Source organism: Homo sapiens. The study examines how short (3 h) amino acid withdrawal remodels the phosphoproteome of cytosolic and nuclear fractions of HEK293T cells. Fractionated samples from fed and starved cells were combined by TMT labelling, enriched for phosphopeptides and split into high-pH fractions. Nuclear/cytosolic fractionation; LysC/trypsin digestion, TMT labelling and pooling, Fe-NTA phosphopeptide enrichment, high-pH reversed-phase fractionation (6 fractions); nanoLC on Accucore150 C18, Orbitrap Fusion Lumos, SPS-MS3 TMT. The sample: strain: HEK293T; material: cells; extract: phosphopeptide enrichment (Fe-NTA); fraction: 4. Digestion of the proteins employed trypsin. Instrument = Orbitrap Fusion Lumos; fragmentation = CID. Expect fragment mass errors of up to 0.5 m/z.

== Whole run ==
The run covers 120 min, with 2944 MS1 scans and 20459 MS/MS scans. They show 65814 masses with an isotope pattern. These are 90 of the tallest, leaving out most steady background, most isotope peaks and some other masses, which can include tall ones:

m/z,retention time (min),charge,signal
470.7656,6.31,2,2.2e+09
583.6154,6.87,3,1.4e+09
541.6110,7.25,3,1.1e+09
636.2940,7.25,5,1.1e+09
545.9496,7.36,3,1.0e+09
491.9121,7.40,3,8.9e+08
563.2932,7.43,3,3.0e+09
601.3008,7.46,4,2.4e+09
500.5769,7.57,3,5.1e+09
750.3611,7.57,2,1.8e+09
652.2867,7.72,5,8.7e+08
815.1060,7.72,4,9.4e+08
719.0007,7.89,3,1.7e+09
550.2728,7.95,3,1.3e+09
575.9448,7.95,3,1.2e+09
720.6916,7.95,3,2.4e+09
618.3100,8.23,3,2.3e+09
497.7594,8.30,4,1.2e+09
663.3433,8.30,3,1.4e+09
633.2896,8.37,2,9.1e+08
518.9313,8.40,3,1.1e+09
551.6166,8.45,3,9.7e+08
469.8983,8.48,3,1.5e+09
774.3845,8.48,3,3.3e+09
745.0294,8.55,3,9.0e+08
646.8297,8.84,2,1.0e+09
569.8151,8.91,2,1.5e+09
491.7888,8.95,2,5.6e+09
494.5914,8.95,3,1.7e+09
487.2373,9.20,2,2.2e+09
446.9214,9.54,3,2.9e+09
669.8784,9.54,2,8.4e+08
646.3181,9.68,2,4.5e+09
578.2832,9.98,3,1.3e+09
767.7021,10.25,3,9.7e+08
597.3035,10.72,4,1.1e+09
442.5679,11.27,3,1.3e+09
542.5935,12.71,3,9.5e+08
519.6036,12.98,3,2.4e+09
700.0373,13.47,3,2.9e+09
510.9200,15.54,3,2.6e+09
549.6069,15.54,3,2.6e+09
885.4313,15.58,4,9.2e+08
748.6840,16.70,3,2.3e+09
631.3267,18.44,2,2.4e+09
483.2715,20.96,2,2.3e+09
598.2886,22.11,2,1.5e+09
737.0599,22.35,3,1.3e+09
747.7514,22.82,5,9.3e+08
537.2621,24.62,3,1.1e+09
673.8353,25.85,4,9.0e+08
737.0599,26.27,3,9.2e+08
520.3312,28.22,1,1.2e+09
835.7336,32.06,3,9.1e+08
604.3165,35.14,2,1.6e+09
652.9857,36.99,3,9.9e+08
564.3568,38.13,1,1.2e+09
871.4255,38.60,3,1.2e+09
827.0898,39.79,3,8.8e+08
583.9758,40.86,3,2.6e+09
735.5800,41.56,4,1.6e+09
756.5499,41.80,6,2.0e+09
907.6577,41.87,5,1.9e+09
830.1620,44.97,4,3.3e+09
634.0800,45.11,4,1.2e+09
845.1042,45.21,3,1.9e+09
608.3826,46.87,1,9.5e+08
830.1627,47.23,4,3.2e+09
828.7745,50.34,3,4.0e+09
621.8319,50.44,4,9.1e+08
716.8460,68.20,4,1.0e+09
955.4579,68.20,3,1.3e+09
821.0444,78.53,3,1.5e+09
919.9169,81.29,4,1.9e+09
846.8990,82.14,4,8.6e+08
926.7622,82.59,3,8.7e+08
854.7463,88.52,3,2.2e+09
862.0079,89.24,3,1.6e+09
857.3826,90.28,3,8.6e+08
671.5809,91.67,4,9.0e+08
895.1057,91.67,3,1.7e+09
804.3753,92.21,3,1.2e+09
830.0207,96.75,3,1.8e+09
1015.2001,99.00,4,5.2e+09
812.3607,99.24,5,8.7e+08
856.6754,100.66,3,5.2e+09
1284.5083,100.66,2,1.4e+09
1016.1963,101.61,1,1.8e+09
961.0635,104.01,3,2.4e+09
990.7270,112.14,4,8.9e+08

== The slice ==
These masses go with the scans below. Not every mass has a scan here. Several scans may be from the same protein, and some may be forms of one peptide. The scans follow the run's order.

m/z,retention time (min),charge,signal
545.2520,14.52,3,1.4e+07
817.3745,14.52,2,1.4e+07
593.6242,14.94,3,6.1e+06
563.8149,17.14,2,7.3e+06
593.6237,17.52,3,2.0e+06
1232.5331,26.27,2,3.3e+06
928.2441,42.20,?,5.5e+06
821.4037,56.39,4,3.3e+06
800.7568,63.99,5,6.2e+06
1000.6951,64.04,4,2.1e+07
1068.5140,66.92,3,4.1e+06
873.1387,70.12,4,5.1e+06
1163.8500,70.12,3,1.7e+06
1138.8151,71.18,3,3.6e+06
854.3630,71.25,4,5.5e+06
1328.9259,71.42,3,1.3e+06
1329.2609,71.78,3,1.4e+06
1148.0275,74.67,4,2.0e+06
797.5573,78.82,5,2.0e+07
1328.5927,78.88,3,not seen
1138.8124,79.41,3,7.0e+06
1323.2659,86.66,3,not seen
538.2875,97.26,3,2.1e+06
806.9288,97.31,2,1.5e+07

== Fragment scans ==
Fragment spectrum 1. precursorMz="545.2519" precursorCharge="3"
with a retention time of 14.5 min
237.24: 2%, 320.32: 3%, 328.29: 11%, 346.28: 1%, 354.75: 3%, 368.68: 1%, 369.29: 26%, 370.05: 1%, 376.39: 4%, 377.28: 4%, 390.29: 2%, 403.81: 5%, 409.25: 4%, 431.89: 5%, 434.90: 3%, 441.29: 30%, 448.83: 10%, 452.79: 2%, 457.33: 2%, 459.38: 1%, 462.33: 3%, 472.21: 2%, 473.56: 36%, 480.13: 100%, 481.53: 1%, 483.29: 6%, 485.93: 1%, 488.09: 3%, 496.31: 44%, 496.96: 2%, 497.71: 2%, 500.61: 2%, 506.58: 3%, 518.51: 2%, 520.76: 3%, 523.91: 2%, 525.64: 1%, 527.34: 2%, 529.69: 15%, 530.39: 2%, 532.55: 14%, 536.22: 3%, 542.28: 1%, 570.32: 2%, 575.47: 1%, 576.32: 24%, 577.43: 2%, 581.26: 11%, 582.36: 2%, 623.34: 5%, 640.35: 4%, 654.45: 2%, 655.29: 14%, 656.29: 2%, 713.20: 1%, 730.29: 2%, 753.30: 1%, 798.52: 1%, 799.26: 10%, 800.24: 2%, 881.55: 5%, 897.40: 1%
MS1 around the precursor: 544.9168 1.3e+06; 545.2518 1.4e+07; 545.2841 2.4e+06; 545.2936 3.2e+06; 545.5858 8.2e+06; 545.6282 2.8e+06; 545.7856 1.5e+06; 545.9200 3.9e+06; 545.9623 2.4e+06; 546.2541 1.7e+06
Proposed peptides: {"(+229.16)-MSQPGS(+79.97)PS(+79.97)PK(+229.16)": "near certain, 99%"}
Protein: Chromodomain-helicase-DNA-binding protein 4 (CHD4, Q14839)
Explained peaks: 376.39 = y1 | 473.56 = y2 | 640.35 = y3 | 369.29 = y4++ | 529.69 = y7++ | 576.32 = b3 | 623.34 = y3-NH3 | 320.32 = y4-H3PO4++ | 403.81 = y5-H3PO4++ | 472.21 = y6-H2O++ | 520.76 = y7-H2O++ | 655.29 = b4-H2O | 799.26 = b6-H3PO4 | 448.83 = b7-H3PO4++ | 532.55 = b8-H3PO4++ | 577.43 = b3 iso1 | 656.29 = b4-H2O iso1 | 800.24 = b6-H3PO4 iso1

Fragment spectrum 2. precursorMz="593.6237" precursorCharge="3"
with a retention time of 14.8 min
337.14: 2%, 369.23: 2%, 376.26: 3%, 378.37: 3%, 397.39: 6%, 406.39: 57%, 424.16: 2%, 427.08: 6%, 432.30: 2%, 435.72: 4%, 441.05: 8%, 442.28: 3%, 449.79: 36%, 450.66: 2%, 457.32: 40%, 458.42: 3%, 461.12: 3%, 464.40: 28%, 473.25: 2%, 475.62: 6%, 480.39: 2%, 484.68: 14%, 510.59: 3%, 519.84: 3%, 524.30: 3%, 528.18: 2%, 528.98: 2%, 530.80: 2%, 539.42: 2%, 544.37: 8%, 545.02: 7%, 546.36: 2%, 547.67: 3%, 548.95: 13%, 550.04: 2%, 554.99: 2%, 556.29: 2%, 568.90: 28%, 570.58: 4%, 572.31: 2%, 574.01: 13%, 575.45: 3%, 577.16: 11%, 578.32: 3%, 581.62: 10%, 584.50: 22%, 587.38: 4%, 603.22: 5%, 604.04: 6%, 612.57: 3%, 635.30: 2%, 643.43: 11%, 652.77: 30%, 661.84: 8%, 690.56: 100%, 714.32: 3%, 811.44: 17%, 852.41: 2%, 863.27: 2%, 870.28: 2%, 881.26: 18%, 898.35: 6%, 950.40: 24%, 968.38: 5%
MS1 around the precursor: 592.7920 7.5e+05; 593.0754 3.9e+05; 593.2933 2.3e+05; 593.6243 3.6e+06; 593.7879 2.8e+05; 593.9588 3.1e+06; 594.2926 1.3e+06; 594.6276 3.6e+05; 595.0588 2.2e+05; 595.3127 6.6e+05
Proposed peptides: {"(+229.16)-NSSS(+79.97)PVSPASVPGQR": "likely, 70%", "(+229.16)-NSS(+79.97)SPVSPASVPGQR": "long shot, 15%", "(+229.16)-NS(+79.97)SSPVSPASVPGQR": "long shot, 15%"}
Too few site-determining ions to place the modification firmly.
Protein: Probable E3 ubiquitin-protein ligase IRF2BPL (IRF2BPL, Q9H1B7)
Explained peaks (first sequence): 457.32 = y4 | 556.29 = y5 | 643.43 = y6 | 714.32 = y7 | 811.44 = y8 | 406.39 = y8++ | 898.35 = y9 | 449.79 = y9++ | 881.26 = b6 | 968.38 = b7 | 568.90 = b9++ | 587.38 = b4-H3PO4 | 950.40 = b7-H2O | 519.84 = b9-H3PO4++ | 652.77 = b11-H2O++ | 484.68 = b7++ or b8-H3PO4++ | 661.84 = b11++ or b12-H3PO4++ | 458.42 = y4 iso1

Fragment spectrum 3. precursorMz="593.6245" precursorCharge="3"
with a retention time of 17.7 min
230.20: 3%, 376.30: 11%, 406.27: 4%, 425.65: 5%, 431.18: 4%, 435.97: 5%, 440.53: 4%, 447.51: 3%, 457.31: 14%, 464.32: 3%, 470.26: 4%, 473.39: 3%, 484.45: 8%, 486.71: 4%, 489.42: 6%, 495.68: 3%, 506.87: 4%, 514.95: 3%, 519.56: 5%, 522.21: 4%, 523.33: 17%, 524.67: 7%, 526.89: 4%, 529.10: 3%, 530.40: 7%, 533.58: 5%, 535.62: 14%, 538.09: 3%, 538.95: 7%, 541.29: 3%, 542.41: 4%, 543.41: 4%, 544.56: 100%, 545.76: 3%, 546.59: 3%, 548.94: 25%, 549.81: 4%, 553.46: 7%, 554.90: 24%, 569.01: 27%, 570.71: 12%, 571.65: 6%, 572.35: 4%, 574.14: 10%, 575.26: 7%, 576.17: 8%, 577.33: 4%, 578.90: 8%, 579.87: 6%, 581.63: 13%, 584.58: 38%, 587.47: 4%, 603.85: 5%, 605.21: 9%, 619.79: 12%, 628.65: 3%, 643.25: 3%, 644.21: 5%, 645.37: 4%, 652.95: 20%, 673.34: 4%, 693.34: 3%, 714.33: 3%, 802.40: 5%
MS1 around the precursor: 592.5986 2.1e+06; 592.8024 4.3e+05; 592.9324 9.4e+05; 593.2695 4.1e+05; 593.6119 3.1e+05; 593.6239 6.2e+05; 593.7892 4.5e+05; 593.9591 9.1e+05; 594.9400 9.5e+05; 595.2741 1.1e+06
Proposed peptides: {"(+229.16)-NSSSPVS(+79.97)PASVPGQR": "likely, 80%", "(+229.16)-NSSS(+79.97)PVSPASVPGQR": "long shot, 5%"}
Too few site-determining ions to place the modification firmly.
Protein: Probable E3 ubiquitin-protein ligase IRF2BPL (IRF2BPL, Q9H1B7)
Explained peaks (first sequence): 457.31 = y4 | 714.33 = y7 | 431.18 = b2 | 605.21 = b4 | 569.01 = b9++ | 484.45 = b8-H3PO4++ | 652.95 = b11-H2O++

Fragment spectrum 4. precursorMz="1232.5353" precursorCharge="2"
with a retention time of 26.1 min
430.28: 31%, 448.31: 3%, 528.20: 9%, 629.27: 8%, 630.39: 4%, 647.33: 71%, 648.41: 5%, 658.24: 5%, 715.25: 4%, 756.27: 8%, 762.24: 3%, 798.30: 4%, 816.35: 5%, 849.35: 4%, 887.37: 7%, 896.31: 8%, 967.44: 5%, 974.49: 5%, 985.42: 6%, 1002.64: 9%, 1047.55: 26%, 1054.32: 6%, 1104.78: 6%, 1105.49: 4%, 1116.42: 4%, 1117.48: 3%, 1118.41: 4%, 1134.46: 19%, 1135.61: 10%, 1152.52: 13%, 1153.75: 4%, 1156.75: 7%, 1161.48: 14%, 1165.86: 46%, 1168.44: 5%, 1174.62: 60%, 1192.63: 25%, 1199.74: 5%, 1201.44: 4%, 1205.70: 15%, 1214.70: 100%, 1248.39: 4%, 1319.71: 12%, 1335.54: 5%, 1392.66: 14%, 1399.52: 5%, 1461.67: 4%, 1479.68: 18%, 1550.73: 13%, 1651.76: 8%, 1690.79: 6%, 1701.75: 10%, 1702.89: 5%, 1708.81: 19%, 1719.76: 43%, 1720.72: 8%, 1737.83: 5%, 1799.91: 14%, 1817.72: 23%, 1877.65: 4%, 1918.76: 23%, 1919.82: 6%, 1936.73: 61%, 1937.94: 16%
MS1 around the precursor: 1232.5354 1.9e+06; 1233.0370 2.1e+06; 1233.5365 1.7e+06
Proposed peptides: {"(+229.16)-MS(+79.97)PMGTASGSNSPTSDSASVQR": "near certain, 99%"}
Protein: AN1-type zinc finger protein 5 (ZFAND5, O76080)
Explained peaks: 647.33 = y6 | 762.24 = y7 | 849.35 = y8 | 1047.55 = y10 | 1134.46 = y11 | 1335.54 = y13 | 1392.66 = y14 | 1479.68 = y15 | 1550.73 = y16 | 1651.76 = y17 | 1708.81 = y18 | 1936.73 = y20 | 528.20 = b2 | 756.27 = b4 | 985.42 = b7 | 1817.72 = b16 | 629.27 = y6-H2O | 1461.67 = y15-H2O | 1690.79 = y18-H2O | 430.28 = b2-H3PO4 | 658.24 = b4-H3PO4 | 715.25 = b5-H3PO4 | 816.35 = b6-H3PO4 | 896.31 = b6-H2O | 887.37 = b7-H3PO4 | 967.44 = b7-H2O | 974.49 = b8-H3PO4 | 1054.32 = b8-H2O | 1118.41 = b10-H3PO4 | 1319.71 = b12-H3PO4 | 1399.52 = b12-H2O | 1719.76 = b16-H3PO4 | 648.41 = y6 iso1 | 1135.61 = y11 iso1 | 1720.72 = b16-H3PO4 iso1

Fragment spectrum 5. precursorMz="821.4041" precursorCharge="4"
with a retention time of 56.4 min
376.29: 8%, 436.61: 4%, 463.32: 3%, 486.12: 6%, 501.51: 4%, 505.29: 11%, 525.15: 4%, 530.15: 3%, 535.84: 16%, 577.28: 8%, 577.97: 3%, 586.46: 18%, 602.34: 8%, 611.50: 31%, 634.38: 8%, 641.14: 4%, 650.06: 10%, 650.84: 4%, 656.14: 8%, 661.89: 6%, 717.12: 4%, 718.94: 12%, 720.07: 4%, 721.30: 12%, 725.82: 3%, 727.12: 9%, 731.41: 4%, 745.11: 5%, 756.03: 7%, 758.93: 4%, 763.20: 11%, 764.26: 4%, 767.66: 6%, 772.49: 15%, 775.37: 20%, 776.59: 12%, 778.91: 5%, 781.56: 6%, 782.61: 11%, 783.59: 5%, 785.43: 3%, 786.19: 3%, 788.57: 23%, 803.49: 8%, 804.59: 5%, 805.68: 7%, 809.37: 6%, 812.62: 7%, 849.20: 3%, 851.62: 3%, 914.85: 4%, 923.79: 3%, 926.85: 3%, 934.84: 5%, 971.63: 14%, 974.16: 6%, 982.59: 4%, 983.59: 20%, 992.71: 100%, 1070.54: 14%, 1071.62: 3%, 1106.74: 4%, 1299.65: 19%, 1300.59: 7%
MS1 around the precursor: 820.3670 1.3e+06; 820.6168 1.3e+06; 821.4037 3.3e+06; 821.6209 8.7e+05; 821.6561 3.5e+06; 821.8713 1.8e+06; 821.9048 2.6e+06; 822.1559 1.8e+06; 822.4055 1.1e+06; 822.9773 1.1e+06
Proposed peptides: {"(+229.16)-TEVSEPVVTQPS(+79.97)PSVSQPSTSQSEEK(+229.16)": "likely, 70%", "(+229.16)-TEVSEPVVTQPSPS(+79.97)VSQPSTSQSEEK(+229.16)": "long shot, 10%", "(+229.16)-TEVSEPVVTQPSPSVS(+79.97)QPSTSQSEEK(+229.16)": "long shot, 5%"}
Too few site-determining ions to place the modification firmly.
Protein: AN1-type zinc finger protein 5 (ZFAND5, O76080)
Explained peaks (first sequence): 376.29 = y1 | 505.29 = y2 | 634.38 = y3 | 721.30 = y4 | 611.50 = y9++ | 718.94 = y11++ | 992.71 = y16++ | 775.37 = b5 | 971.63 = b7 | 1070.54 = b8 | 535.84 = b8++ | 586.46 = b9++ | 1299.65 = b10 | 983.59 = y16-H2O++ | 982.59 = b17-H3PO4++ | 1071.62 = b8 iso1 | 1300.59 = b10 iso1

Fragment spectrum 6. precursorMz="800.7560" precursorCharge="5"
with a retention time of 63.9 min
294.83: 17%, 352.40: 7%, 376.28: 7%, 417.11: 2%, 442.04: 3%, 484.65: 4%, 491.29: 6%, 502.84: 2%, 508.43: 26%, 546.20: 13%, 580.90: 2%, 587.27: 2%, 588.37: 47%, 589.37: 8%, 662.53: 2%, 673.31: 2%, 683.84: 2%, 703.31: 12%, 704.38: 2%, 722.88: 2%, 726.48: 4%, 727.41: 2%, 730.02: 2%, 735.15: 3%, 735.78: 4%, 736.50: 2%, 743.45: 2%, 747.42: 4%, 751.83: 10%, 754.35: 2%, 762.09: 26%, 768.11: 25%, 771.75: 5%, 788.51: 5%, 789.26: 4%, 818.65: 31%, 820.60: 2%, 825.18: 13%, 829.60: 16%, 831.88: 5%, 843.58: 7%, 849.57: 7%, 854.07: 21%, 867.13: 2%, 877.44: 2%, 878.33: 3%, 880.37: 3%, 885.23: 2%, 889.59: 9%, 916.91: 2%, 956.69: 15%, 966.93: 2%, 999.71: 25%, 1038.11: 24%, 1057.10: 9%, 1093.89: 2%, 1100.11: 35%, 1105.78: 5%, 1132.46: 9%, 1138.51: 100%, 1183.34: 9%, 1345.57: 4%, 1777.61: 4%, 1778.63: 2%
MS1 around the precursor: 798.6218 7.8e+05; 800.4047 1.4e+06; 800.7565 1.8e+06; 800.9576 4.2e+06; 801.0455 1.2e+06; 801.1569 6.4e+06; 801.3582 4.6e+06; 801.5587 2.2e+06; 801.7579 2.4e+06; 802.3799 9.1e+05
Proposed peptides: {"(+229.16)-M(+15.99)LPHAPGVQM(+15.99)QAIPEDAVHEDS(+79.97)GDEDGEDPDK(+229.16)": "near certain, 98%"}
Protein: Histone deacetylase 2 (HDAC2, Q92769)
Explained peaks: 376.28 = y1 | 491.29 = y2 | 588.37 = y3 | 294.83 = y3++ | 703.31 = y4 | 352.40 = y4++ | 889.59 = y6 | 1183.34 = y19++ | 789.26 = y19+++ | 587.27 = b3 | 662.53 = b10++ | 726.48 = b11++ | 818.65 = b13++ | 956.69 = b24+++ | 999.71 = b25+++ | 1038.11 = b26+++ | 1057.10 = b27+++ | 1100.11 = b28+++ | 878.33 = y14-H3PO4++ | 966.93 = b25-H3PO4+++ | 762.09 = b12++ or b19+++ | 589.37 = y3 iso1 | 704.38 = y4 iso1

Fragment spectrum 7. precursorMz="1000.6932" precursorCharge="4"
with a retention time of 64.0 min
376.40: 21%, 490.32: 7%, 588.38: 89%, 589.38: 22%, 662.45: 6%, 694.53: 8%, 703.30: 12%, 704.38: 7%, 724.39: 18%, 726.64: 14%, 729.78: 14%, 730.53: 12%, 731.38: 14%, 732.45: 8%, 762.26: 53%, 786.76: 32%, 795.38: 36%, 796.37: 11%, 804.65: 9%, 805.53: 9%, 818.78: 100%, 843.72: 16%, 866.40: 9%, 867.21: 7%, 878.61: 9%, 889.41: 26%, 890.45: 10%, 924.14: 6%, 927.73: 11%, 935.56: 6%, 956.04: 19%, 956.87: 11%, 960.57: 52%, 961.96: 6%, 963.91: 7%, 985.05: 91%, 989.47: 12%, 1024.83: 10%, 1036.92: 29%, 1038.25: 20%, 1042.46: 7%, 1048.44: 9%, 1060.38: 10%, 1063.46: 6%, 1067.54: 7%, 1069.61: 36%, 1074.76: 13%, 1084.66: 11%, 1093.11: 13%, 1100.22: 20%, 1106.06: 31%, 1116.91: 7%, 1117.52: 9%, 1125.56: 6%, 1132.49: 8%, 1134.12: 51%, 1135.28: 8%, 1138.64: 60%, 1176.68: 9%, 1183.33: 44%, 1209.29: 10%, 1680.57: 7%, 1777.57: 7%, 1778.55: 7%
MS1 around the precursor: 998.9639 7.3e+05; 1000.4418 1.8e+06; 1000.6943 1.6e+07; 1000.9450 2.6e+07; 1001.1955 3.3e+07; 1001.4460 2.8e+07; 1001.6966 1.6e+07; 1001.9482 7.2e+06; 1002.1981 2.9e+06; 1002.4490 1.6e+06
Same neutral mass as scan 6, at another charge and at about the same time. Shared peaks include that scan's b10++, b11++, b13++, y1, y3, y4, y6 and y19++.
Proposed peptides: {"(+229.16)-M(+15.99)LPHAPGVQM(+15.99)QAIPEDAVHEDS(+79.97)GDEDGEDPDK(+229.16)": "near certain, 98%"}
Protein: Histone deacetylase 2 (HDAC2, Q92769)
Explained peaks: 376.40 = y1 | 588.38 = y3 | 703.30 = y4 | 889.41 = y6 | 1183.33 = y19++ | 985.05 = y24+++ | 1036.92 = y26+++ | 1093.11 = y28+++ | 1138.64 = y29+++ | 490.32 = b2 | 724.39 = b4 | 795.38 = b5 | 1048.44 = b8 | 1176.68 = b9 | 662.45 = b10++ | 726.64 = b11++ | 818.78 = b13++ | 989.47 = b16++ | 1024.83 = b17++ | 843.72 = b21+++ | 878.61 = y14-H3PO4++ | 963.91 = y16-H3PO4++ | 1125.56 = y18-H2O++ | 762.26 = b19+++ or b12++ | 1069.61 = y17++ or y27+++ | 589.38 = y3 iso1 | 704.38 = y4 iso1 | 796.37 = b5 iso1 | 890.45 = y6 iso1

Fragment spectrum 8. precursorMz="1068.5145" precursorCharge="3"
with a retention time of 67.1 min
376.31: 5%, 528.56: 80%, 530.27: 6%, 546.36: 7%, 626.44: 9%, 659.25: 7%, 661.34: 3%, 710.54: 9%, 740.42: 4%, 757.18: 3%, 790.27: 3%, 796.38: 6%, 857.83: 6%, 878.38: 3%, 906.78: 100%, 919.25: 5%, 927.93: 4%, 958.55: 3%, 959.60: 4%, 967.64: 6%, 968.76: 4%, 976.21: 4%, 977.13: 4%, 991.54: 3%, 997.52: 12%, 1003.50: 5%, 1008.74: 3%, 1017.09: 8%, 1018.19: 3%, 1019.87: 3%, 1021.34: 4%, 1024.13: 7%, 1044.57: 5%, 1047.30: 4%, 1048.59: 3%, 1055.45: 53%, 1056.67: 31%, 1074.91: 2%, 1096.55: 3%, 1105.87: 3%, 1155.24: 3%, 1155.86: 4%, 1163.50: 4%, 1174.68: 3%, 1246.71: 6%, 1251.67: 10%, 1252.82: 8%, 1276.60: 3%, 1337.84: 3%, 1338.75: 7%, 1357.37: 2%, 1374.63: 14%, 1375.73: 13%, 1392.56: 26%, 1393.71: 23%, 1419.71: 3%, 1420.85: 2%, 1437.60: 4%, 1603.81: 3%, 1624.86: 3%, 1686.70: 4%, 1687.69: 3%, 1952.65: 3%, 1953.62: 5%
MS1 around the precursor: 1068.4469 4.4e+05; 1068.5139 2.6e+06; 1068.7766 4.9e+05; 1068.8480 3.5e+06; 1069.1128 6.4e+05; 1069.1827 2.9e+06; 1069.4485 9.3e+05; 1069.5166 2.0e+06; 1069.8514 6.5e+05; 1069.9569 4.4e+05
Proposed peptides: {"(+229.16)-TPT(+79.97)PSTPGDTQPNT(+79.97)PAPVPPAEDGIK(+229.16)": "toss-up, 45%", "(+229.16)-T(+79.97)PTPSTPGDTQPNT(+79.97)PAPVPPAEDGIK(+229.16)": "long shot, 30%", "(+229.16)-TPTPST(+79.97)PGDTQPNT(+79.97)PAPVPPAEDGIK(+229.16)": "long shot, 15%", "(+229.16)-TPTPS(+79.97)TPGDTQPNT(+79.97)PAPVPPAEDGIK(+229.16)": "long shot, 10%"}
Too few site-determining ions to place the modification firmly.
Protein: Chromodomain-helicase-DNA-binding protein 4 (CHD4, Q14839)
Explained peaks (first sequence): 376.31 = y1 | 546.36 = y3 | 661.34 = y4 | 958.55 = y7 | 1055.45 = y8 | 528.56 = y8++ | 1251.67 = y10 | 626.44 = y10++ | 1419.71 = y12 | 710.54 = y12++ | 906.78 = y15++ | 1437.60 = y25++ | 991.54 = b7 | 1048.59 = b8 | 1163.50 = b9 | 1392.56 = b11 | 1603.81 = b13 | 1952.65 = b16 | 796.38 = b6-H3PO4 | 1374.63 = b11-H2O | 1686.70 = b14-H3PO4 | 927.93 = b16-H3PO4++ | 1252.82 = y10 iso1 | 1375.73 = b11-H2O iso1 | 1393.71 = b11 iso1 | 1420.85 = y12 iso1 | 1687.69 = b14-H3PO4 iso1

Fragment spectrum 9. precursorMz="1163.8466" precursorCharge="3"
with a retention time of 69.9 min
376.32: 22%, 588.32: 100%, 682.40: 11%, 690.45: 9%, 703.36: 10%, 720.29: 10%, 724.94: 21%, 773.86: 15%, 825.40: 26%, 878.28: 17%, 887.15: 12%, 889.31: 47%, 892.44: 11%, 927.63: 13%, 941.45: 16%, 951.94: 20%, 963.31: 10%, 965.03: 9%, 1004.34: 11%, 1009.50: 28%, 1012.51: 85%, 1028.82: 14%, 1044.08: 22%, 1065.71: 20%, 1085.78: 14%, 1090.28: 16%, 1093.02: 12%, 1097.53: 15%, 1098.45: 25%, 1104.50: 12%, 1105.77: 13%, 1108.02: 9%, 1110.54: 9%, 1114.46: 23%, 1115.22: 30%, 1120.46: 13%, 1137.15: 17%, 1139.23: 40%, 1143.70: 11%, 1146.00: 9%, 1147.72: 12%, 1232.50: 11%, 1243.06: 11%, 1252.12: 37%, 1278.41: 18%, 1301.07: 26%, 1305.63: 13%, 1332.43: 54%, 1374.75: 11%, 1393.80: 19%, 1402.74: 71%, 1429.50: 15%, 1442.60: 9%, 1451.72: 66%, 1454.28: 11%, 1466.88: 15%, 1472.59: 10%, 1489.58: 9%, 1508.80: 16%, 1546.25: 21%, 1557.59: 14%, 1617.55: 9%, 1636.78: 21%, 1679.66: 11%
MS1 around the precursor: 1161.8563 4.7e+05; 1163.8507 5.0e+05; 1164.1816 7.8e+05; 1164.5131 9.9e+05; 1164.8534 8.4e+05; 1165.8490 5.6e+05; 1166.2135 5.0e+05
Compared with scan 6, this peptide measures about 510.23 Da lighter. Shared peaks include scan 6's y1, y3, y4 and y6.
Proposed peptides: {"(+229.16)-APGVQMQAIPEDAVHEDS(+79.97)GDEDGEDPDK(+229.16)": "near certain, 99%"}
Protein: Histone deacetylase 2 (HDAC2, Q92769)
Explained peaks: 376.32 = y1 | 588.32 = y3 | 703.36 = y4 | 889.31 = y6 | 1305.63 = y10 | 1472.59 = y11 | 682.40 = b5 | 941.45 = b7 | 1636.78 = b14 | 951.94 = b16++ | 1009.50 = b17++ | 1093.02 = b18++ | 1301.07 = b22++ | 1451.72 = b25++ | 1557.59 = b27++ | 1489.58 = y12-H3PO4 | 1546.25 = y27-H3PO4++ | 1044.08 = b18-H3PO4++ | 1252.12 = b22-H3PO4++ | 1402.74 = b25-H3PO4++ | 1442.60 = b25-H2O++ | 1508.80 = b27-H3PO4++ | 1012.51 = b8 or y16++

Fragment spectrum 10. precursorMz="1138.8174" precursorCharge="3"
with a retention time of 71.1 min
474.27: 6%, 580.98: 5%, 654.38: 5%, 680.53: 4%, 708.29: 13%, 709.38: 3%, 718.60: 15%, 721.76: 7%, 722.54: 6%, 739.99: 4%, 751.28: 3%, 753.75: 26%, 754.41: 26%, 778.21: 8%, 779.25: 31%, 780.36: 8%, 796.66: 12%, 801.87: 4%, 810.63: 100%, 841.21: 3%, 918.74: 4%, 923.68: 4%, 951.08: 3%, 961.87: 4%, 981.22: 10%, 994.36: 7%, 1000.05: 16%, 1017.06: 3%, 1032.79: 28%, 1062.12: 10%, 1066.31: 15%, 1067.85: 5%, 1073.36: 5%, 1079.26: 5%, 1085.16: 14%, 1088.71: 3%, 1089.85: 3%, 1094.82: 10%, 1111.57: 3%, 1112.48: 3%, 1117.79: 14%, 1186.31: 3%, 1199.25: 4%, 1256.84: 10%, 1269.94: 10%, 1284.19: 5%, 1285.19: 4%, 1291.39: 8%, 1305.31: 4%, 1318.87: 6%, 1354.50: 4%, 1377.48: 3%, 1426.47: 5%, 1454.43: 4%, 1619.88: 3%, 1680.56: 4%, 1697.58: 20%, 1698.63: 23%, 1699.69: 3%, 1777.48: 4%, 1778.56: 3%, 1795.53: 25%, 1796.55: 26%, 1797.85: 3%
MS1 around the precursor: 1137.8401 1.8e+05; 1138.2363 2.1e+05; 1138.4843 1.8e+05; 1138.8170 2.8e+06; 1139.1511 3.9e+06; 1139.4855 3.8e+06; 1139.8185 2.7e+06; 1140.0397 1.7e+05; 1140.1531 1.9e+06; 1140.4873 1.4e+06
Proposed peptides: {"(+229.16)-MLPHAPGVQM(+15.99)QAIPEDAVHEDS(+79.97)GDEDGED": "near certain, 98%"}
Protein: Histone deacetylase 2 (HDAC2, Q92769)
Explained peaks: 1284.19 = y11 | 1454.43 = y13 | 1698.63 = y15 | 1795.53 = y16 | 1269.94 = y23++ | 474.27 = b2 | 708.29 = b4 | 779.25 = b5 | 580.98 = b9++ | 654.38 = b10++ | 718.60 = b11++ | 753.75 = b12++ | 1619.88 = b13 | 810.63 = b13++ | 923.68 = b15++ | 1066.31 = b18++ | 1199.25 = b20++ | 1256.84 = b21++ | 1094.82 = b28+++ | 1186.31 = y11-H3PO4 | 1697.58 = y16-H3PO4 | 1777.48 = y16-H2O | 1305.31 = y25-H3PO4++ | 1291.39 = b22-H3PO4++ | 1377.48 = b24-H3PO4++ | 1062.12 = b28-H3PO4+++ | 981.22 = b16++ or y27+++ | 1000.05 = b26-H3PO4+++ or y9-H2O | 1032.79 = b26+++ or b8 | 709.38 = b4 iso1 | 780.36 = b5 iso1 | 1285.19 = y11 iso1 | 1699.69 = y15 iso1 | 1778.56 = y16-H2O iso1 | 1796.55 = y16 iso1

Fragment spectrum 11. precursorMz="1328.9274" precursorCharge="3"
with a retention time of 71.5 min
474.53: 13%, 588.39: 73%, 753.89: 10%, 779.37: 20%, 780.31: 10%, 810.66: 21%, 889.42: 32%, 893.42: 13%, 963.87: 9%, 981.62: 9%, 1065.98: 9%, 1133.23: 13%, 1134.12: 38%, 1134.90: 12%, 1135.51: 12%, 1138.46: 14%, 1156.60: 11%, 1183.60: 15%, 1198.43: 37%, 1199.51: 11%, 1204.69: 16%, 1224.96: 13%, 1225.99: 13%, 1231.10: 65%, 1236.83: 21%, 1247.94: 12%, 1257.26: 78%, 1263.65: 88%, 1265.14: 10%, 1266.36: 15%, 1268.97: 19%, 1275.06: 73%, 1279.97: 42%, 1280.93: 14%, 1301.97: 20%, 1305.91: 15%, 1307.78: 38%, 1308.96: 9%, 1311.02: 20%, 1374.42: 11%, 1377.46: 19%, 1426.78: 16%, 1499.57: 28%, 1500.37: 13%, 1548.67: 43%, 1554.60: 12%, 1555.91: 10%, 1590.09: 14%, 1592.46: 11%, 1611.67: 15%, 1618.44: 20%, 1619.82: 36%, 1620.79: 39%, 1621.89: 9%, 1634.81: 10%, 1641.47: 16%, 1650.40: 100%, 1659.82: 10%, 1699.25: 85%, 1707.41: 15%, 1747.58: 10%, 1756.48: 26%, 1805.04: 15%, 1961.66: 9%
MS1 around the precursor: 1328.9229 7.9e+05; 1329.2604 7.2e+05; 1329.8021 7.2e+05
Relative to scan 7, the neutral mass is about 14.98 Da lighter. Shared peaks include scan 7's y3 and y6. Shifted by that mass, divided by the ion's charge: scan 7's b16++ to 981.62.
Proposed peptides: {"(+229.16)-MLPHAPGVQM(+15.99)Q(+0.98)AIPEDAVHEDS(+79.97)GDEDGEDPDK(+229.16)": "toss-up, 55%", "(+229.16)-MLPHAPGVQ(+0.98)M(+15.99)QAIPEDAVHEDS(+79.97)GDEDGEDPDK(+229.16)": "long shot, 30%"}
Protein: Histone deacetylase 2 (HDAC2, Q92769)
Explained peaks (first sequence): 588.39 = y3 | 889.42 = y6 | 1275.06 = y21++ | 893.42 = y22+++ | 779.37 = b5 | 1307.78 = b10 | 1620.79 = b13 | 981.62 = b16++ | 1135.51 = b19++ | 1257.26 = b21++ | 1426.78 = b24++ | 1548.67 = b26++ | 1699.25 = b29++ | 1374.42 = y11-H3PO4 | 1590.09 = y28-H3PO4++ | 1499.57 = b26-H3PO4++ | 1650.40 = b29-H3PO4++ | 1134.12 = y19-H3PO4++ or y18++ | 1707.41 = y30-H3PO4++ or y29++ | 1756.48 = y30++ or b31-H3PO4++ | 780.31 = b5 iso1 | 1308.96 = b10 iso1 | 1621.89 = b13 iso1

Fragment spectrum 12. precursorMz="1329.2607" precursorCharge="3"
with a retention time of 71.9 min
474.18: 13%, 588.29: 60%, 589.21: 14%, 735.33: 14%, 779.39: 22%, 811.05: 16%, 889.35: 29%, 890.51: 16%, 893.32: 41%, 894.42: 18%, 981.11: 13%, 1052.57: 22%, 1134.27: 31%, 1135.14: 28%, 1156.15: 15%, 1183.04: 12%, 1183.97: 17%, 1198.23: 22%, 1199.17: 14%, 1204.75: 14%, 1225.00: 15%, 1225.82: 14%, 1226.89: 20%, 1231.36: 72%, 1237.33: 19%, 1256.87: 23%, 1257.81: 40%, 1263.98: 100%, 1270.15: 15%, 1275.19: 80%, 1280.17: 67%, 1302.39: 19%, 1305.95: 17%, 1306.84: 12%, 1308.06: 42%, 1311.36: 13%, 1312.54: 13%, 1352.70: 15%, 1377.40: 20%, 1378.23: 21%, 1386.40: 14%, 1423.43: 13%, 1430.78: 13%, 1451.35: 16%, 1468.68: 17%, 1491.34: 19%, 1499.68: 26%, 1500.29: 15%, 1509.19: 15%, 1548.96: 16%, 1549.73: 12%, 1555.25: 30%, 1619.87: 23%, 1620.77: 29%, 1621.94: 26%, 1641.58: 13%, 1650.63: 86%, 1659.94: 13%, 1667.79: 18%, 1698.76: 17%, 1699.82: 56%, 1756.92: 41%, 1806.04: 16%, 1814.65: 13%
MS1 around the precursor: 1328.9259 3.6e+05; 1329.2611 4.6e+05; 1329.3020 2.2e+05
Proposed peptides: {"(+229.16)-MLPHAPGVQM(+15.99)QAIPEDAVHEDS(+79.97)GDEDGEDPDK(+229.16) via the M+2 peak": "likely, 80%"}
Protein: Histone deacetylase 2 (HDAC2, Q92769), if the peptide is right
Explained peaks: 588.29 = y3 | 889.35 = y6 | 1183.04 = y19++ | 1275.19 = y21++ | 893.32 = y22+++ | 474.18 = b2 | 779.39 = b5 | 1619.87 = b13 | 981.11 = b16++ | 1256.87 = b21++ | 1641.58 = b28++ | 1699.82 = b14-NH3 | 1377.40 = b24-H3PO4++ | 589.21 = y3 iso1 | 890.51 = y6 iso1 | 1620.77 = b13 iso1

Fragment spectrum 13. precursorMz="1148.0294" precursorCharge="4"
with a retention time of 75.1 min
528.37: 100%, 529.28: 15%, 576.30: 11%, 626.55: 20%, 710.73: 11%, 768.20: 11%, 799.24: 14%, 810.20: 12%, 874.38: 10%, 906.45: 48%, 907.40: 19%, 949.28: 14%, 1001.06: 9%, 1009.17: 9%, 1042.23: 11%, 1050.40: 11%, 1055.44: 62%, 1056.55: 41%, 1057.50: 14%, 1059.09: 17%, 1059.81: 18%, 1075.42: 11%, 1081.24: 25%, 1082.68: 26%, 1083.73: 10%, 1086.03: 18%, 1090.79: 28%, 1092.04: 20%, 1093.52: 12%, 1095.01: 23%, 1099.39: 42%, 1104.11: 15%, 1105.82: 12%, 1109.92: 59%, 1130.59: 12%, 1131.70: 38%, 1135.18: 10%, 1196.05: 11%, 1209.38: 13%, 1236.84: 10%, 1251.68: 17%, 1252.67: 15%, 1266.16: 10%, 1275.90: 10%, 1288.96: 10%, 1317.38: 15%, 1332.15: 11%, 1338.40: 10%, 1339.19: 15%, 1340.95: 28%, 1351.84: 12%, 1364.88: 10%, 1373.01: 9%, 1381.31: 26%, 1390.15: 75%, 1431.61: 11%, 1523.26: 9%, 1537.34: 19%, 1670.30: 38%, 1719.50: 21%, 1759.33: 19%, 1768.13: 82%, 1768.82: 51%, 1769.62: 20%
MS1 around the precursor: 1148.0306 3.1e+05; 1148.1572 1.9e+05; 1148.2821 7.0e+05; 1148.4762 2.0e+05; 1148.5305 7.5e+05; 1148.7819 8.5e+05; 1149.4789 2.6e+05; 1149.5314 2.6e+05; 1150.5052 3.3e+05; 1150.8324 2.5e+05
Proposed peptides: {"(+229.16)-MSQPGS(+79.97)PS(+79.97)PK(+229.16)TPTPST(+79.97)PGDTQPNT(+79.97)PAPVPPAEDGIK(+229.16)": "long shot, 10%", "(+229.16)-MSQPGS(+79.97)PS(+79.97)PK(+229.16)TPT(+79.97)PSTPGDTQPNT(+79.97)PAPVPPAEDGIK(+229.16)": "long shot, 5%", "(+229.16)-MSQPGS(+79.97)PSPK(+229.16)T(+79.97)PTPST(+79.97)PGDTQPNT(+79.97)PAPVPPAEDGIK(+229.16)": "long shot, 5%"}
Too few site-determining ions to place the modification firmly.
Protein: Chromodomain-helicase-DNA-binding protein 4 (CHD4, Q14839), if the peptide is right
Explained peaks (first sequence): 1055.44 = y8 | 1251.68 = y10 | 626.55 = y10++ | 906.45 = y15++ | 1338.40 = y23++ | 576.30 = b3 | 1768.13 = b28++ | 810.20 = b11-H3PO4++ | 1001.06 = b15-H3PO4++ | 1266.16 = b19-H2O++ | 1340.95 = b21-H3PO4++ | 528.37 = y3-H2O or y8++ | 1056.55 = y8 iso1 | 1252.67 = y10 iso1

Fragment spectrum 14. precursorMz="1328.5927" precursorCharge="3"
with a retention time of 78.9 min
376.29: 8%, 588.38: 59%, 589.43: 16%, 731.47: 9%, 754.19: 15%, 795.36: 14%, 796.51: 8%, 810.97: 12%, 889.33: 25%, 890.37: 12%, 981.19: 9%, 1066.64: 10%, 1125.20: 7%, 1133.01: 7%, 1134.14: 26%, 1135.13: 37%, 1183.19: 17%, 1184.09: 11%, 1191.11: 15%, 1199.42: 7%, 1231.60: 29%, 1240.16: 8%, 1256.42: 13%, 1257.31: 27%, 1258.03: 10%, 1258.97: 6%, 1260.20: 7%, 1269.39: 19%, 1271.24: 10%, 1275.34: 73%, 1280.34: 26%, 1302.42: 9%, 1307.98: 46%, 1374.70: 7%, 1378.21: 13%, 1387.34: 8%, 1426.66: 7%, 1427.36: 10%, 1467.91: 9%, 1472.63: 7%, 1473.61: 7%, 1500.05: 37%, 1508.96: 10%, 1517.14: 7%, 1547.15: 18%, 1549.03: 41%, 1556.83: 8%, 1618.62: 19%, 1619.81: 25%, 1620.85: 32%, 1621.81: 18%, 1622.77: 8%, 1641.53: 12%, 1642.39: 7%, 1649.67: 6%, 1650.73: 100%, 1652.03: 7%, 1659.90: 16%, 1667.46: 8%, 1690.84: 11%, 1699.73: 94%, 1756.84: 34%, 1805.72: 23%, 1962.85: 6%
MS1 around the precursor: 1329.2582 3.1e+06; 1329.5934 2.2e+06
Compared with scan 6, the neutral mass is about 15.99 Da lighter. Shared peaks include scan 6's y1, y3, y6 and y19++.
Proposed peptides: {"(+229.16)-M(+15.99)LPHAPGVQMQAIPEDAVHEDS(+79.97)GDEDGEDPDK(+229.16)": "likely, 80%", "(+229.16)-MLPHAPGVQM(+15.99)QAIPEDAVHEDS(+79.97)GDEDGEDPDK(+229.16)": "long shot, 10%"}
Too few site-determining ions to place the modification firmly.
Protein: Histone deacetylase 2 (HDAC2, Q92769)
Explained peaks (first sequence): 376.29 = y1 | 588.38 = y3 | 889.33 = y6 | 1472.63 = y11 | 1183.19 = y19++ | 1275.34 = y21++ | 795.36 = b5 | 754.19 = b12++ | 1619.81 = b13 | 981.19 = b16++ | 1199.42 = b20++ | 1256.42 = b21++ | 1641.53 = b28++ | 1231.60 = y9-NH3 | 1374.70 = y11-H3PO4 | 1618.62 = y13-H3PO4 | 1649.67 = b29-H3PO4++ | 1134.14 = y19-H3PO4++ or y18++ | 589.43 = y3 iso1 | 796.51 = b5 iso1 | 890.37 = y6 iso1 | 1473.61 = y11 iso1

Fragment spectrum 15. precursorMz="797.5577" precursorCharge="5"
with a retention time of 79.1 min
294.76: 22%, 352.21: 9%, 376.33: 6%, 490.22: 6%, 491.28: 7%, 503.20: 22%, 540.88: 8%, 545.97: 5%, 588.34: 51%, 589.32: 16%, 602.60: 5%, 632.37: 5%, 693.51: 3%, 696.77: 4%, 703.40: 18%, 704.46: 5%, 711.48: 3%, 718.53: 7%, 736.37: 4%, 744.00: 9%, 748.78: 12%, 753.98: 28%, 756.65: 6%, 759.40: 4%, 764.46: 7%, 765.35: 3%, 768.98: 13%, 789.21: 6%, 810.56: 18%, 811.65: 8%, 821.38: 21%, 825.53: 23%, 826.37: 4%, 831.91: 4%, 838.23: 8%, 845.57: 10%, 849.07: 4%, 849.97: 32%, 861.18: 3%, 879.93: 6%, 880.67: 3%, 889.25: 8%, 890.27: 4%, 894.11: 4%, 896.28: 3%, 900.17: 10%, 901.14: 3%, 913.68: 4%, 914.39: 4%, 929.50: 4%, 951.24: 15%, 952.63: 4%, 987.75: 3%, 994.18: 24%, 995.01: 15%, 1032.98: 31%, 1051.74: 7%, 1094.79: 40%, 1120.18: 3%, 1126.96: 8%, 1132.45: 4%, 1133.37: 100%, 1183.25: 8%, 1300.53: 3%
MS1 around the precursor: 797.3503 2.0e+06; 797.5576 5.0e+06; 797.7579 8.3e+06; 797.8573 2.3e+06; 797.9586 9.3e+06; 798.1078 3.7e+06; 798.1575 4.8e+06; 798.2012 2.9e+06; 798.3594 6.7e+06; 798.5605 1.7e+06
Relative to scan 6, the neutral mass is about 15.99 Da lighter. Recurring here: that scan's y1, y2, y3, y3++, y4, y4++ and y19++. Shifted by that mass, divided by the ion's charge: that scan's b11++ to 718.53, b13++ to 810.56, b24+++ to 951.24, b25+++ to 994.18, b28+++ to 1094.79.
Proposed peptides: {"(+229.16)-M(+15.99)LPHAPGVQMQAIPEDAVHEDS(+79.97)GDEDGEDPDK(+229.16)": "likely, 75%", "(+229.16)-MLPHAPGVQM(+15.99)QAIPEDAVHEDS(+79.97)GDEDGEDPDK(+229.16)": "long shot, 15%"}
Too few site-determining ions to place the modification firmly.
Protein: Histone deacetylase 2 (HDAC2, Q92769)
Explained peaks (first sequence): 376.33 = y1 | 491.28 = y2 | 588.34 = y3 | 294.76 = y3++ | 703.40 = y4 | 352.21 = y4++ | 1133.37 = y8 | 1183.25 = y19++ | 490.22 = b2 | 718.53 = b11++ | 753.98 = b12++ | 810.56 = b13++ | 838.23 = b21+++ | 951.24 = b24+++ | 994.18 = b25+++ | 1094.79 = b28+++ | 589.32 = y3 iso1 | 704.46 = y4 iso1

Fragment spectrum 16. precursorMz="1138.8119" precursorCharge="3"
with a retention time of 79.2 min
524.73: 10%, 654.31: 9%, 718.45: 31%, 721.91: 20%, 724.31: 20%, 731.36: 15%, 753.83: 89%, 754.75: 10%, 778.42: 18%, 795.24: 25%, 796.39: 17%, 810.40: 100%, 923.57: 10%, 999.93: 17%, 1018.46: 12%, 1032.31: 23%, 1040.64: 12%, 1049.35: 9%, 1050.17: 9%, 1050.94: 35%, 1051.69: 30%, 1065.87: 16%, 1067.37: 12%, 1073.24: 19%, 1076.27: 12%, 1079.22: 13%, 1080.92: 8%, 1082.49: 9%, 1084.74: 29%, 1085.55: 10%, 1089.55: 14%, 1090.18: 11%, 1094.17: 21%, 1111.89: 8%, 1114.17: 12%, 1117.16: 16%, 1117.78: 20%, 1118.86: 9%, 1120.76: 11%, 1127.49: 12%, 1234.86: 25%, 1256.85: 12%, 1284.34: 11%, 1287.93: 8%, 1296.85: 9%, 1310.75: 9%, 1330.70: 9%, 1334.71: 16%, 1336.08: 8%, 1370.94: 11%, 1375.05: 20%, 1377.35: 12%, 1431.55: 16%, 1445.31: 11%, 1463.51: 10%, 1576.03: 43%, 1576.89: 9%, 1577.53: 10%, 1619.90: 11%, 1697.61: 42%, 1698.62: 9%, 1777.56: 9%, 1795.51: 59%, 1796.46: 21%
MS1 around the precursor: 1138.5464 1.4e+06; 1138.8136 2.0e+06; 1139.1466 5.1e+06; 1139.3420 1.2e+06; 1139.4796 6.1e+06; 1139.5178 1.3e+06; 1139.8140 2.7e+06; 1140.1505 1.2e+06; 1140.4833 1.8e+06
Same precursor as scan 10, but 8 min later. A modification may sit on another residue here, which would move the fragments between the two sites. Shared peaks include scan 10's b12++, b13, b13++, b15++, b18++, b21++, y11 and y16.
Proposed peptides: {"(+229.16)-M(+15.99)LPHAPGVQMQAIPEDAVHEDS(+79.97)GDEDGED": "very likely, 95%"}
Protein: Histone deacetylase 2 (HDAC2, Q92769)
Explained peaks: 1284.34 = y11 | 1795.51 = y16 | 1310.75 = y24++ | 1463.51 = y27++ | 724.31 = b4 | 795.24 = b5 | 524.73 = b8++ | 654.31 = b10++ | 718.45 = b11++ | 753.83 = b12++ | 1619.90 = b13 | 810.40 = b13++ | 923.57 = b15++ | 1065.87 = b18++ | 1256.85 = b21++ | 1049.35 = y10-H3PO4 | 1697.61 = y16-H3PO4 | 1377.35 = b24-H3PO4++ | 796.39 = b5 iso1 | 1698.62 = y16-H3PO4 iso1 | 1796.46 = y16 iso1

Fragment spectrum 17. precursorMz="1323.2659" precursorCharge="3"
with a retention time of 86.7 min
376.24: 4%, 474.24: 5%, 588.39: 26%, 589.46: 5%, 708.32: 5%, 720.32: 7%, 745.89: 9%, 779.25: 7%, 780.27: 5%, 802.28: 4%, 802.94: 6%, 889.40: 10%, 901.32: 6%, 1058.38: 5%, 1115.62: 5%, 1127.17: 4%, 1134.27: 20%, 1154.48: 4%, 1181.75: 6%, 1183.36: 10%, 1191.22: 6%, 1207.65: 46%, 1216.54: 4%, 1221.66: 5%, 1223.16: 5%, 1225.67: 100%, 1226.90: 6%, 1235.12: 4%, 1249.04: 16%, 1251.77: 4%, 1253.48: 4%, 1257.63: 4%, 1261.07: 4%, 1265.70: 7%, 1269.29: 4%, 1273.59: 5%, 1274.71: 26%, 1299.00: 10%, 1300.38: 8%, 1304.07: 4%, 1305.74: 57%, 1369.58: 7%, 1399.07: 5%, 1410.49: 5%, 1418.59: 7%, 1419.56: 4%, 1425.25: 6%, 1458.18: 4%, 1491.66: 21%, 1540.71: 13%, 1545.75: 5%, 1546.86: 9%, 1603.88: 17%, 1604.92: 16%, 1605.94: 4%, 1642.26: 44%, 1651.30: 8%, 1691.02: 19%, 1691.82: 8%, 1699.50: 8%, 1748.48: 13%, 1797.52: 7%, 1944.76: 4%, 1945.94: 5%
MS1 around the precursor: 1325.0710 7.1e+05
Compared with scan 6, the neutral mass is about 31.97 Da lighter. Shared peaks include scan 6's y1, y3, y6 and y19++.
Proposed peptides: {"(+229.16)-MLPHAPGVQMQAIPEDAVHEDS(+79.97)GDEDGEDPDK(+229.16)": "near certain, 99%"}
Protein: Histone deacetylase 2 (HDAC2, Q92769)
Explained peaks: 376.24 = y1 | 588.39 = y3 | 889.40 = y6 | 1305.74 = y10 | 1183.36 = y19++ | 1546.86 = y26++ | 708.32 = b4 | 1603.88 = b13 | 1249.04 = b21++ | 1115.62 = y8-H2O | 1274.71 = b10-NH3 | 1369.58 = b24-H3PO4++ | 1491.66 = b26-H3PO4++ | 1134.27 = y19-H3PO4++ or y18++ | 589.46 = y3 iso1 | 1604.92 = b13 iso1

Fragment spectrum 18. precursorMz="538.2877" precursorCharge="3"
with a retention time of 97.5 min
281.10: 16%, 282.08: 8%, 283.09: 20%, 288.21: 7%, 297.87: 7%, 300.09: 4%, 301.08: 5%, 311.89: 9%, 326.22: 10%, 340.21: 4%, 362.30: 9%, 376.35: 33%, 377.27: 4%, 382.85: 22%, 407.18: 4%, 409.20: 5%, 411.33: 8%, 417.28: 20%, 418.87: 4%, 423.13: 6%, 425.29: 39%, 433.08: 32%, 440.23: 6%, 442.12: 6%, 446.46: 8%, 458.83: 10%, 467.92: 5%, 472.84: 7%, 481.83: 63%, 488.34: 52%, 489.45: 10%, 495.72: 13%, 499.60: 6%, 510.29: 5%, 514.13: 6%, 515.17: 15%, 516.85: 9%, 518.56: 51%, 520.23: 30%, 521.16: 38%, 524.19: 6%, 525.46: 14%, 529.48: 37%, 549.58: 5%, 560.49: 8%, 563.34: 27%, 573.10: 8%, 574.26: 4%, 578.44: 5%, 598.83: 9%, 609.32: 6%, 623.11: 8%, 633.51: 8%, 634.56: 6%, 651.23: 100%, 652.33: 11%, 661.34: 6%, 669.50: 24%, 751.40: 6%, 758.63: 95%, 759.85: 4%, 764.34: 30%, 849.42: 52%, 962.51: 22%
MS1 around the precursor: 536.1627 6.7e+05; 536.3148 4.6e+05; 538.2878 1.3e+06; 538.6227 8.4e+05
Proposed peptides: {"(+229.16)-VLT(+79.97)PELYAELR": "near certain, 99%"}
Protein: Creatine kinase B-type (CKB, P12277)
Explained peaks: 288.21 = y2 | 417.28 = y3 | 488.34 = y4 | 651.23 = y5 | 326.22 = y5++ | 764.34 = y6 | 382.85 = y6++ | 495.72 = y8++ | 849.42 = b5 | 425.29 = b5++ | 962.51 = b6 | 481.83 = b6++ | 563.34 = b7++ | 598.83 = b8++ | 525.46 = b3-H3PO4 | 751.40 = b5-H3PO4 | 376.35 = b5-H3PO4++ | 433.08 = b6-H3PO4++ | 489.45 = y4 iso1 | 652.33 = y5 iso1

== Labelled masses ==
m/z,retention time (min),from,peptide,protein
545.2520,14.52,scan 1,(+229.16)-MSQPGS(+79.97)PS(+79.97)PK(+229.16),CHD4
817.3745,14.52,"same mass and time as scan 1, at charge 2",(+229.16)-MSQPGS(+79.97)PS(+79.97)PK(+229.16),CHD4
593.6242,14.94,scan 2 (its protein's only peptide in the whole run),(+229.16)-NSSS(+79.97)PVSPASVPGQR (site uncertain),IRF2BPL (rests on one peptide)
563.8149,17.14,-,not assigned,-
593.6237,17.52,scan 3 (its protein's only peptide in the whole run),(+229.16)-NSSSPVS(+79.97)PASVPGQR (site uncertain),IRF2BPL (rests on one peptide)
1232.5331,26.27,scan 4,(+229.16)-MS(+79.97)PMGTASGSNSPTSDSASVQR,ZFAND5
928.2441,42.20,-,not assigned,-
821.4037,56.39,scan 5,(+229.16)-TEVSEPVVTQPS(+79.97)PSVSQPSTSQSEEK(+229.16) (site uncertain),ZFAND5
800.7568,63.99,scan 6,(+229.16)-M(+15.99)LPHAPGVQM(+15.99)QAIPEDAVHEDS(+79.97)GDEDGEDPDK(+229.16),HDAC2
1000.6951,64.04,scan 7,(+229.16)-M(+15.99)LPHAPGVQM(+15.99)QAIPEDAVHEDS(+79.97)GDEDGEDPDK(+229.16),HDAC2
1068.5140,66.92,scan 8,(+229.16)-TPT(+79.97)PSTPGDTQPNT(+79.97)PAPVPPAEDGIK(+229.16) (site uncertain),CHD4
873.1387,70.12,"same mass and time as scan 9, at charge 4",(+229.16)-APGVQMQAIPEDAVHEDS(+79.97)GDEDGEDPDK(+229.16),HDAC2
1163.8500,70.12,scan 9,(+229.16)-APGVQMQAIPEDAVHEDS(+79.97)GDEDGEDPDK(+229.16),HDAC2
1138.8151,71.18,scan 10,(+229.16)-MLPHAPGVQM(+15.99)QAIPEDAVHEDS(+79.97)GDEDGED,HDAC2
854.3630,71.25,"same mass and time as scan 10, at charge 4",(+229.16)-MLPHAPGVQM(+15.99)QAIPEDAVHEDS(+79.97)GDEDGED,HDAC2
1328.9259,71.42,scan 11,(+229.16)-MLPHAPGVQM(+15.99)Q(+0.98)AIPEDAVHEDS(+79.97)GDEDGEDPDK(+229.16) (uncertain),HDAC2
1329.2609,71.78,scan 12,(+229.16)-MLPHAPGVQM(+15.99)QAIPEDAVHEDS(+79.97)GDEDGEDPDK(+229.16) via the M+2 peak (uncertain),"HDAC2, if the peptide is right"
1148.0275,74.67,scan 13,(+229.16)-MSQPGS(+79.97)PS(+79.97)PK(+229.16)TPTPST(+79.97)PGDTQPNT(+79.97)PAPVPPAEDGIK(+229.16) (only a guess),"CHD4, if the peptide is right"
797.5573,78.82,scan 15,(+229.16)-M(+15.99)LPHAPGVQMQAIPEDAVHEDS(+79.97)GDEDGEDPDK(+229.16) (site uncertain),HDAC2
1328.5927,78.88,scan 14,(+229.16)-M(+15.99)LPHAPGVQMQAIPEDAVHEDS(+79.97)GDEDGEDPDK(+229.16) (site uncertain),HDAC2
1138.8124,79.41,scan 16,(+229.16)-M(+15.99)LPHAPGVQMQAIPEDAVHEDS(+79.97)GDEDGED,HDAC2
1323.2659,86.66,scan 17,(+229.16)-MLPHAPGVQMQAIPEDAVHEDS(+79.97)GDEDGEDPDK(+229.16),HDAC2
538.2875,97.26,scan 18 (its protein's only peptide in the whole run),(+229.16)-VLT(+79.97)PELYAELR,CKB (rests on one peptide)
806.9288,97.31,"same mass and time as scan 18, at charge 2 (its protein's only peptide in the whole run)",(+229.16)-VLT(+79.97)PELYAELR,CKB (rests on one peptide)

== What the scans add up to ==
- Scans 1 and 8: 2 peptides of Chromodomain-helicase-DNA-binding protein 4 (CHD4, Q14839). These scans cover residues 1530-1565 of its 1912 residues. Scan 13 may belong here too.
- Scans 4 and 5: 2 peptides of AN1-type zinc finger protein 5 (ZFAND5, O76080). These scans cover residues 47-68 and 117-142 of its 213 residues.
- Scans 6, 7, 9, 10, 11, 14, 15, 16 and 17: 3 peptides of Histone deacetylase 2 (HDAC2, Q92769). These scans cover residues 373-404 of its 488 residues. Scan 12 may belong here too.